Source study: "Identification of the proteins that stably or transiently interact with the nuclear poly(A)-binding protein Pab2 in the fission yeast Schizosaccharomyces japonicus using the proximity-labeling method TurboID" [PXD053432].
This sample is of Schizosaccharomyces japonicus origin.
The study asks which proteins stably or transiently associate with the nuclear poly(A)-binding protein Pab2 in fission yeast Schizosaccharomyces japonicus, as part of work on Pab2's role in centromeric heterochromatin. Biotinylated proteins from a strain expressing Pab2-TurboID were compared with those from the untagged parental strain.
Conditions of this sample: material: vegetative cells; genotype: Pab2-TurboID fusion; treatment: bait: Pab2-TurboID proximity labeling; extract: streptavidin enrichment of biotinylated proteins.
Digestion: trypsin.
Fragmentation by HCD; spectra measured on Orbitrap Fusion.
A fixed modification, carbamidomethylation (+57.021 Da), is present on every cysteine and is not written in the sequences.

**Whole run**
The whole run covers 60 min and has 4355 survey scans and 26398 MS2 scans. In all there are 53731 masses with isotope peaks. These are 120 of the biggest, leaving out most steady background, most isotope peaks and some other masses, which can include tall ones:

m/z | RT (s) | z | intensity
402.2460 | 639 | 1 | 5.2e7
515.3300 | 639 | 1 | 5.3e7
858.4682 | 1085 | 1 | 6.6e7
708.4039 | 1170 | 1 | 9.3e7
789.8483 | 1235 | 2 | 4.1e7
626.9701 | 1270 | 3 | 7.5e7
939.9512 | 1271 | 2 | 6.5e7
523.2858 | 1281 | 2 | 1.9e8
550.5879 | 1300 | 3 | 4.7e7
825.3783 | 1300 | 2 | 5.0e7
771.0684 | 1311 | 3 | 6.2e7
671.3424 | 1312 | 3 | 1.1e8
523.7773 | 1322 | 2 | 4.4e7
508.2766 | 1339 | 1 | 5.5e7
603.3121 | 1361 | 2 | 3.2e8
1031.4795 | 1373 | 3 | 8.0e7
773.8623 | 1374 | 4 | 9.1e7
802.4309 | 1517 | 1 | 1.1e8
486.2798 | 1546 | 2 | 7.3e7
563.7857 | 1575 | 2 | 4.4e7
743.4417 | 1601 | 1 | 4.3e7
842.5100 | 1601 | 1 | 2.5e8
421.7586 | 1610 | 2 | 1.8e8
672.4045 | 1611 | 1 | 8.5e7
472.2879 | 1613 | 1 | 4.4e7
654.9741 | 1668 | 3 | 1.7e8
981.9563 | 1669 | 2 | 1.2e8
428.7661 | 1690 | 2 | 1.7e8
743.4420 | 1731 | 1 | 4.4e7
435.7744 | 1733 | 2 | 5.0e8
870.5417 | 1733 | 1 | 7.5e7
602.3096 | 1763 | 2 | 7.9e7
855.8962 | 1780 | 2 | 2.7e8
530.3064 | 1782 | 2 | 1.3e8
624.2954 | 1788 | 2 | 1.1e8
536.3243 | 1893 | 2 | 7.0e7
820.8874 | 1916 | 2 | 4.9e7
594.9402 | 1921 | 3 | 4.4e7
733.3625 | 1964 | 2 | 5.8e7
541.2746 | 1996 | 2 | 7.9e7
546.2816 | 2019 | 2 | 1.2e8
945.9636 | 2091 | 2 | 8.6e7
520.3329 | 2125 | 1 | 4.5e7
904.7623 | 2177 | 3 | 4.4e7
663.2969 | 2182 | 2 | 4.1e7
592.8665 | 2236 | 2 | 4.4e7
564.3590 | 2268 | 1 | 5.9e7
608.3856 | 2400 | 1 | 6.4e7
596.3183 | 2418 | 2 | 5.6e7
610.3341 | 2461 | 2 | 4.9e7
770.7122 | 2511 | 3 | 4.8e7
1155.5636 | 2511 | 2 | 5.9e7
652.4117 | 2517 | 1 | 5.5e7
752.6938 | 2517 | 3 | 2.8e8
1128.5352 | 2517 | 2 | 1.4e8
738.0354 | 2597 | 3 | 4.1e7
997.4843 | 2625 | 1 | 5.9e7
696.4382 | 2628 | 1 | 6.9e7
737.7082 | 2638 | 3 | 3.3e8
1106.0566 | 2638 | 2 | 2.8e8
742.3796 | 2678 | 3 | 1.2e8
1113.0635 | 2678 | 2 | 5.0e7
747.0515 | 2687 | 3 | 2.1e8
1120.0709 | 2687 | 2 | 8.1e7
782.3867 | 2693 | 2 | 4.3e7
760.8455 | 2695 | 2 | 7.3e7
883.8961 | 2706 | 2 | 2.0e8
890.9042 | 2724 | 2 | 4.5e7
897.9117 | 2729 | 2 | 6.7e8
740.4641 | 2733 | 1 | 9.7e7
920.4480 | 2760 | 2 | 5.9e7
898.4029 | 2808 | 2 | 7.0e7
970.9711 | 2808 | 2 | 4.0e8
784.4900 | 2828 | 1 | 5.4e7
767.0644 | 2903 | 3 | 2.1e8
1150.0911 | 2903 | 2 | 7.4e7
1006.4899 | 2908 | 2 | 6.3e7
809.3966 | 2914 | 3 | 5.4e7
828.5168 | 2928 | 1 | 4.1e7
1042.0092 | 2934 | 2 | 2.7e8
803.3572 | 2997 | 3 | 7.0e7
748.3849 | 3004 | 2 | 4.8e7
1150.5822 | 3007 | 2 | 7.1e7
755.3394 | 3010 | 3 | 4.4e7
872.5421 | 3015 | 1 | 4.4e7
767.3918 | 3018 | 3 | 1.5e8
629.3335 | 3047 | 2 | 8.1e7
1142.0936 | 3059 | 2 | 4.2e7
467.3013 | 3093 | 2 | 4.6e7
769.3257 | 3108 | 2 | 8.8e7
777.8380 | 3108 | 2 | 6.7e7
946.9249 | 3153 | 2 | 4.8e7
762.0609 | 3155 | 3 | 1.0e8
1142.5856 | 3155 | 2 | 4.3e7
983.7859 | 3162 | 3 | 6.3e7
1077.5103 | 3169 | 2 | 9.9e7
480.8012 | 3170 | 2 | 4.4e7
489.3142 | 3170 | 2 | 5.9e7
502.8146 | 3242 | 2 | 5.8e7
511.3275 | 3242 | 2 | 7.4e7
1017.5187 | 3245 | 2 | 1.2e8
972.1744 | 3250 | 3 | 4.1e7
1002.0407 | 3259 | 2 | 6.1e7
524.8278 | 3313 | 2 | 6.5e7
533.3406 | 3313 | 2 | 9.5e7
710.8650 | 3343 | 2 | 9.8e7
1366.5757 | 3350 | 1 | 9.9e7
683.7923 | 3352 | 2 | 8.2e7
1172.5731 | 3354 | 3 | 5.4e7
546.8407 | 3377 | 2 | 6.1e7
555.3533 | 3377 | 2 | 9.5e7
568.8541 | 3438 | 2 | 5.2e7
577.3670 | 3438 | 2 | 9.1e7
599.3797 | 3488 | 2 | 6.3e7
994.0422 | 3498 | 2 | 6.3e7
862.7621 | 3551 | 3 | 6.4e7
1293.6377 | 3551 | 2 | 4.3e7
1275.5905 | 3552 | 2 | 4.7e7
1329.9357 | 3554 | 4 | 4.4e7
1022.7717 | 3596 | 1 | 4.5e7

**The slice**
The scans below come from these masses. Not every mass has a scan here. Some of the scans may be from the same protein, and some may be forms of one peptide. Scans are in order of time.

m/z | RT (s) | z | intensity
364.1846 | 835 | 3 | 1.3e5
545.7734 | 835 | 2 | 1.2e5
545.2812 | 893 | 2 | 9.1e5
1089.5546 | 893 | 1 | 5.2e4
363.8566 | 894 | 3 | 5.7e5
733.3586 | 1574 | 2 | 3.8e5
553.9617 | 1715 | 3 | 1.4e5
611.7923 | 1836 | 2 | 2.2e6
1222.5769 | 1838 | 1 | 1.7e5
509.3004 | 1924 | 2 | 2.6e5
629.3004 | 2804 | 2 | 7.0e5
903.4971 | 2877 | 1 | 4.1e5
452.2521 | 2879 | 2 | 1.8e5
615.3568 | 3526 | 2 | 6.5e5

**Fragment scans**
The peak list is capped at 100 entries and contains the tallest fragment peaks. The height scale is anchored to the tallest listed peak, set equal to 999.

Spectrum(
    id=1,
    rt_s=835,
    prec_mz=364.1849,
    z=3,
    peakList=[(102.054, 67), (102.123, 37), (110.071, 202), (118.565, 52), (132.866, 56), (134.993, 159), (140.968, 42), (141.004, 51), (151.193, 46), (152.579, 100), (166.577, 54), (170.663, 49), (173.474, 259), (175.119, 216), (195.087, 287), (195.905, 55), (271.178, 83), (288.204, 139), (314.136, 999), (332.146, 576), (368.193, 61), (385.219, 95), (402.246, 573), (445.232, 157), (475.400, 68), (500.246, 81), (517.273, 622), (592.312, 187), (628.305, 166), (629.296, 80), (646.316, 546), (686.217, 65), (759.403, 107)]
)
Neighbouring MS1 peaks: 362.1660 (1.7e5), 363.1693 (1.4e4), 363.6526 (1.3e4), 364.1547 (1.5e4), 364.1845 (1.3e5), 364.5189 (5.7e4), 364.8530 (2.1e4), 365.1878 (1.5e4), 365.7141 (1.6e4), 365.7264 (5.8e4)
Ranked matches:
1) HGHIEN(+0.98)NLR (strong)
What each peak is: 175.119 y1, 288.204 y2, 402.246 y3, 517.273 y4, 646.316 y5, 759.403 y6, 195.087 b2, 332.146 b3, 166.577 b3++, 445.232 b4, 271.178 y2-NH3, 385.219 y3-NH3, 500.246 y4-NH3, 628.305 y5-H2O, 629.296 y5-NH3, 314.136 b3-H2O, 102.054 imm. E, 110.071 imm. H

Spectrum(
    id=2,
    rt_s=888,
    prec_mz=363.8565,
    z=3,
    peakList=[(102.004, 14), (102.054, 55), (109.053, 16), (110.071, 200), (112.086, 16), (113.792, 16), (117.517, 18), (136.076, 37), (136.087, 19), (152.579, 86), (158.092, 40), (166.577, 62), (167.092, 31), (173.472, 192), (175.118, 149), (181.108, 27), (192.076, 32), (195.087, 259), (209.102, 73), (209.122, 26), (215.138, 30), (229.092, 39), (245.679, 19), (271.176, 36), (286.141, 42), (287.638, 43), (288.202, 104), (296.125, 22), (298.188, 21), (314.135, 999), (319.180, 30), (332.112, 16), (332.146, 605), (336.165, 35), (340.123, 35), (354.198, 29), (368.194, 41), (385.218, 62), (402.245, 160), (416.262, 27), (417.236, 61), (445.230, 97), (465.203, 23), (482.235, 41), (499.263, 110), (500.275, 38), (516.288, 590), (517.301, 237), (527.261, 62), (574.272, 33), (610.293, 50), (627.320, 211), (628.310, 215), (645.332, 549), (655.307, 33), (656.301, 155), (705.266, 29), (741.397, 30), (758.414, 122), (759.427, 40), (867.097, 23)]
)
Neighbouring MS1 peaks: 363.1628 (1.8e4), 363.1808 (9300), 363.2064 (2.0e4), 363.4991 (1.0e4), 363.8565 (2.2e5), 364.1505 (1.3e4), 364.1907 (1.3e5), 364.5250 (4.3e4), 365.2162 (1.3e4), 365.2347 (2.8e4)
Against scan 1, this peptide measures about 0.99 Da lighter. Shared peaks include scan 1's b2, b3, b3++, b4, y1, y2 and y3. Moved by the same mass: scan 1's y4 to 516.288, y5 to 645.332, y6 to 758.414.
Ranked matches:
1) HGHIENNLR (very strong)
What each peak is: 175.118 y1, 288.202 y2, 402.245 y3, 516.288 y4, 645.332 y5, 758.414 y6, 195.087 b2, 332.146 b3, 166.577 b3++, 445.230 b4, 574.272 b5, 287.638 b5++, 158.092 y1-NH3, 271.176 y2-NH3, 385.218 y3-NH3, 499.263 y4-NH3, 627.320 y5-H2O, 628.310 y5-NH3, 314.135 b3-H2O, 167.092 a2, 417.236 a4, 229.092 int(NN), 102.054 imm. E, 110.071 imm. H, 112.086 imm. R-NH3

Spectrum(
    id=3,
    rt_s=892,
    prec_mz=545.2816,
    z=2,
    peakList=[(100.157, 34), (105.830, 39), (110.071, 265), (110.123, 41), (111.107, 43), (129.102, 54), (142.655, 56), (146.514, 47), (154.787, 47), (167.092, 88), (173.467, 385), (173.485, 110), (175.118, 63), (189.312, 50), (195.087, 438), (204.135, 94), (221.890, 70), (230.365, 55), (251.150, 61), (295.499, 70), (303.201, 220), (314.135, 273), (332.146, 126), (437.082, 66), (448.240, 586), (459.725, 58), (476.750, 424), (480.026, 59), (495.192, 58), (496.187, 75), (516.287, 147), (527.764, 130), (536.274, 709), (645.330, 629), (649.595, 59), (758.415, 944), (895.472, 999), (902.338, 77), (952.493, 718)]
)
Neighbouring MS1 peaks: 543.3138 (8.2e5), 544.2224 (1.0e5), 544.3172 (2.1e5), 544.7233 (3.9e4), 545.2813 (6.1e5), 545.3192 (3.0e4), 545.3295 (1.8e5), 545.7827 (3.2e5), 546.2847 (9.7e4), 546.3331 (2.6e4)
Same neutral mass as scan 2, at another charge and at about the same time. The peaks in common include scan 2's b2, b3, y1, y4, y5 and y6.
Ranked matches:
1) HGHIENNLR (very strong)
What each peak is: 175.118 y1, 516.287 y4, 645.330 y5, 758.415 y6, 895.472 y7, 448.240 y7++, 952.493 y8, 476.750 y8++, 195.087 b2, 332.146 b3, 314.135 b3-H2O, 167.092 a2, 536.274 parent-H2O++, 251.150 int(HI), 110.071 imm. H

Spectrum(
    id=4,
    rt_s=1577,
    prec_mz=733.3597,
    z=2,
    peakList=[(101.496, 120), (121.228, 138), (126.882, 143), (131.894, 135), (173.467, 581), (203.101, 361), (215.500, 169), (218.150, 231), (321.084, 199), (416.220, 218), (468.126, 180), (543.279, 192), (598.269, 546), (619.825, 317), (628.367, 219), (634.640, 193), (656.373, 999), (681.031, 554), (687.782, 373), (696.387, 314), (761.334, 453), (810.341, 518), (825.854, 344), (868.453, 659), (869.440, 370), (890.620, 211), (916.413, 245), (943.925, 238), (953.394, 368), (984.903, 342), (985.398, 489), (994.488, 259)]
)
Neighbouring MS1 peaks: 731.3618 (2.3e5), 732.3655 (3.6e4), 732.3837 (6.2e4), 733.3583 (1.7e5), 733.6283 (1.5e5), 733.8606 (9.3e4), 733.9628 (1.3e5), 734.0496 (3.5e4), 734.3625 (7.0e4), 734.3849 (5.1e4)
Ranked matches:
1) SRGEIIPDGCYAK (strong)
What each peak is: 218.150 y2, 598.269 y5, 810.341 y7, 543.279 b5, 656.373 b6, 868.453 b8

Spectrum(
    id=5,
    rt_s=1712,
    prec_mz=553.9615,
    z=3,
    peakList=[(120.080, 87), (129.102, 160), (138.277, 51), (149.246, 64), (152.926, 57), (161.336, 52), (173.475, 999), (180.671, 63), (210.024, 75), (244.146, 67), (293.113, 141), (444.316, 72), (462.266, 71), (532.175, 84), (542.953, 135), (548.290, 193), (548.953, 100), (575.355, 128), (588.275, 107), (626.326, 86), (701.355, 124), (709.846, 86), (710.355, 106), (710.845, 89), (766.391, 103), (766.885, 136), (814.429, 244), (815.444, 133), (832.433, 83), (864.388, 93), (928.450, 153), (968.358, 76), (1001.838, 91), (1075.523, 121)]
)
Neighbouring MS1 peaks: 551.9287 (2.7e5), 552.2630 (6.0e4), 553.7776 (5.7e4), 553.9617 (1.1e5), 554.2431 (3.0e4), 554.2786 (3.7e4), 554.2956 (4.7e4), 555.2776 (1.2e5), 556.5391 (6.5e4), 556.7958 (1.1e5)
Ranked matches:
1) KLTEIFNSTHENVK (strong)
What each peak is: 626.326 y5, 928.450 y8, 1075.523 y9, 709.846 y12++, 766.391 y13++, 129.102 y1-H2O, 710.355 y6-NH3, 548.290 parent-NH3+++, 120.080 imm. F

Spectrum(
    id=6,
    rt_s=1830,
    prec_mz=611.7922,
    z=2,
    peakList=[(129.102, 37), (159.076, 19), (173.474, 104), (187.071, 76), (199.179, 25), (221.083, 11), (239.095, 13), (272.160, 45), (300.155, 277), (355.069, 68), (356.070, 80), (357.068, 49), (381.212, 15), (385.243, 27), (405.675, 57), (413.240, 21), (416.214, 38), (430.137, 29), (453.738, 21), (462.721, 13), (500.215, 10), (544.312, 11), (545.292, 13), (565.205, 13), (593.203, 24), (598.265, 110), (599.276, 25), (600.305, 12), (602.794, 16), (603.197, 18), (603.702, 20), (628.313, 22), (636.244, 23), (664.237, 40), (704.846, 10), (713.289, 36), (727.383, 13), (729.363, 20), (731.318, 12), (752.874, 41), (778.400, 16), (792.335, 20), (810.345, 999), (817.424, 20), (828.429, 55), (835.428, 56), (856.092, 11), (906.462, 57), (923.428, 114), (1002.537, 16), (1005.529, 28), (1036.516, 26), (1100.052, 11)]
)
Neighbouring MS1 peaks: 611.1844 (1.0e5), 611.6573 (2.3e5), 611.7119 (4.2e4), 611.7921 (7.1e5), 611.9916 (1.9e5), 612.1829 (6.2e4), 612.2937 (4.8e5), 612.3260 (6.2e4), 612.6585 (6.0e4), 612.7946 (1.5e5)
Against scan 4, the neutral mass is about 243.13 Da lighter. The peaks in common include scan 4's y5 and y7. Moved by the same mass: scan 4's b6 to 413.240 (b4 here).
Ranked matches:
1) GEIIPDGCYAK (very strong)
What each peak is: 381.212 y3, 598.265 y5, 713.289 y6, 810.345 y7, 405.675 y7++, 923.428 y8, 1036.516 y9, 187.071 b2, 300.155 b3, 413.240 b4, 129.102 y1-H2O, 792.335 y7-H2O, 159.076 a2, 272.160 a3, 385.243 a4, 430.137 int(PDGC), 593.203 int(PDGCY), 664.237 int(PDGCYA)

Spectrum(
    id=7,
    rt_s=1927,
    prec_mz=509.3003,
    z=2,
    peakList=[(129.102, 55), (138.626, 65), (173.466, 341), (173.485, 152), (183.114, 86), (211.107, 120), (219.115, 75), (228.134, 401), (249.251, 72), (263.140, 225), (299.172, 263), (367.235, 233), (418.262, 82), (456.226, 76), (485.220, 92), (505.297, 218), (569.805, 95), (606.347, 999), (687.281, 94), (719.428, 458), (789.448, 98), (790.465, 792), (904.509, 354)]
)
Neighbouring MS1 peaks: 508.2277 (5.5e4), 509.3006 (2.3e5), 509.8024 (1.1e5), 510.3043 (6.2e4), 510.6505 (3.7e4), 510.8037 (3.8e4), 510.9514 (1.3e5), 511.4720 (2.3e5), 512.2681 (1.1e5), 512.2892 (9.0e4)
Ranked matches:
1) LNALTSTLGK (very strong)
What each peak is: 418.262 y4, 505.297 y5, 606.347 y6, 719.428 y7, 790.465 y8, 904.509 y9, 228.134 b2, 299.172 b3, 129.102 y1-H2O, 211.107 b2-NH3

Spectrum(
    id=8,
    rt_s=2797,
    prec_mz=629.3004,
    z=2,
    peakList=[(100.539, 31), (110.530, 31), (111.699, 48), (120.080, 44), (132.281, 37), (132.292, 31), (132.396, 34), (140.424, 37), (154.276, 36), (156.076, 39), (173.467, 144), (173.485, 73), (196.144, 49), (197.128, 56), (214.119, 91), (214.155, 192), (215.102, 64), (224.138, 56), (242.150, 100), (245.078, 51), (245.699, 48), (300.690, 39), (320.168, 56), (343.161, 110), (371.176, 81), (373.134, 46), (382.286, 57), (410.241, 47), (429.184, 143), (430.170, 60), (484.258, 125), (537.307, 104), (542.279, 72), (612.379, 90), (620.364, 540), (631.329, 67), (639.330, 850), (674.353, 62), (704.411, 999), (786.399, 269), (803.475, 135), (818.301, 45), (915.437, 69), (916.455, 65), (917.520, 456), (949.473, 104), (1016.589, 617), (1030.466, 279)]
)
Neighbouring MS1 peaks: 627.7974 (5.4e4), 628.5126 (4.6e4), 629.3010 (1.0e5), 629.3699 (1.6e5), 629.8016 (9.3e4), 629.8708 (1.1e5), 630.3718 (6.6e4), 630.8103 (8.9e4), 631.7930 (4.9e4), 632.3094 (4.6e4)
Ranked matches:
1) AGVDEFPLCIH (very strong)
What each peak is: 156.076 y1, 429.184 y3, 542.279 y4, 639.330 y5, 320.168 y5++, 786.399 y6, 915.437 y7, 1030.466 y8, 343.161 b4, 371.176 int(PLC), 484.258 int(PLCI), 120.080 imm. F

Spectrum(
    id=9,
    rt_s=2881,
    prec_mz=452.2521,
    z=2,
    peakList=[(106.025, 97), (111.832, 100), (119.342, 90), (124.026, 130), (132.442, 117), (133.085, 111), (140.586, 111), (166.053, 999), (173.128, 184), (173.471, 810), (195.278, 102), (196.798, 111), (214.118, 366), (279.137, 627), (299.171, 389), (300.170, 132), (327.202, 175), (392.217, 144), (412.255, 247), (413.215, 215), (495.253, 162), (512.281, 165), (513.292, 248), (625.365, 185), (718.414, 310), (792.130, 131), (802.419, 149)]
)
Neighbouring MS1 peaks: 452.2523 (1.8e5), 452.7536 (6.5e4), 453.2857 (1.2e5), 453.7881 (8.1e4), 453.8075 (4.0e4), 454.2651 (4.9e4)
Ranked matches:
1) VNIGQILM(+15.99) (very strong)
What each peak is: 166.053 y1, 279.137 y2, 392.217 y3, 214.118 b2, 327.202 b3, 512.281 b5, 625.365 b6, 495.253 b5-NH3, 299.171 int(IGQ), 412.255 int(IGQI), 413.215 int(NIGQ)

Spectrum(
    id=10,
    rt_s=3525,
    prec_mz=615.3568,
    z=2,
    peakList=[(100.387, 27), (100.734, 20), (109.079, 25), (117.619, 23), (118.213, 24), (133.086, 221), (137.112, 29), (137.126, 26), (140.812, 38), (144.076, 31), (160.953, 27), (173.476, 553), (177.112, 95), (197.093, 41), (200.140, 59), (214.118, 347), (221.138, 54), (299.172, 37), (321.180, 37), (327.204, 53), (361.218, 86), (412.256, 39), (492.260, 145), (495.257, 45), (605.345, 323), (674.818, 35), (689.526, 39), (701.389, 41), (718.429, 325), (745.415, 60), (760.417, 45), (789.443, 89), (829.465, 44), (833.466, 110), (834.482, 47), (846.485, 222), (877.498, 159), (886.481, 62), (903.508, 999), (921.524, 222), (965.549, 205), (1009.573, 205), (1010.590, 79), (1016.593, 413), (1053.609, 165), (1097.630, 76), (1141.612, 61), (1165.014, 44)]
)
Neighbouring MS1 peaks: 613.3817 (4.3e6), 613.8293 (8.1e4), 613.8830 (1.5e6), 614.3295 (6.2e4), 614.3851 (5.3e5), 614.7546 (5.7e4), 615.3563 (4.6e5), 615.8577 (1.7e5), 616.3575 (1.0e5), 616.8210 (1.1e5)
Compared with scan 9, this peptide measures about 326.21 Da heavier. Recurring here: scan 9's b2 and b3. Shifted by that mass: that scan's y1 to 492.260 (y4 here), y2 to 605.345 (y5 here), y3 to 718.429 (y6 here).
Ranked matches:
1) VNIGQILMSVR (very strong)
What each peak is: 361.218 y3, 492.260 y4, 605.345 y5, 718.429 y6, 846.485 y7, 903.508 y8, 1016.593 y9, 214.118 b2, 327.204 b3, 829.465 y7-NH3, 886.481 y8-NH3, 197.093 b2-NH3, 495.257 b5-NH3, 299.172 int(IGQ), 412.256 int(IGQI)

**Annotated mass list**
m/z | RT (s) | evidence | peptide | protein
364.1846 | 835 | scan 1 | HGHIEN(+0.98)NLR | rpl10
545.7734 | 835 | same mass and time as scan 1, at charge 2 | HGHIEN(+0.98)NLR | rpl10
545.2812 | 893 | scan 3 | HGHIENNLR | rpl10
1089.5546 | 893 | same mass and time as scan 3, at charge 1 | HGHIENNLR | rpl10
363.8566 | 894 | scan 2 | HGHIENNLR | rpl10
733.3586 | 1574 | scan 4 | SRGEIIPDGCYAK | rpl10
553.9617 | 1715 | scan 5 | KLTEIFNSTHENVK | gpd2
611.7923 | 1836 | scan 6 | GEIIPDGCYAK | rpl10
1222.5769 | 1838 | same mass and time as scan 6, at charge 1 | GEIIPDGCYAK | rpl10
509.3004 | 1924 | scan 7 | LNALTSTLGK | gpd2
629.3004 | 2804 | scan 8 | AGVDEFPLCIH | rpl10
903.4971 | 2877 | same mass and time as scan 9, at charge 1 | VNIGQILM(+15.99) | rpl10
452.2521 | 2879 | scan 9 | VNIGQILM(+15.99) | rpl10
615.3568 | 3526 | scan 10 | VNIGQILMSVR | rpl10

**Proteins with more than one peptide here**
- Scans 1, 2, 3, 4, 6, 8, 9 and 10: 6 peptides of 60S ribosomal protein L10 (rpl10, B6K648). These scans cover residues 41-51, 129-139, 186-198 and 203-211 of its 220 residues.
- Scans 5 and 7: 2 peptides of Glycerol-3-phosphate dehydrogenase [NAD(+)] (gpd2, B6JX87). These scans cover residues 9-18 and 74-87 of its 372 residues.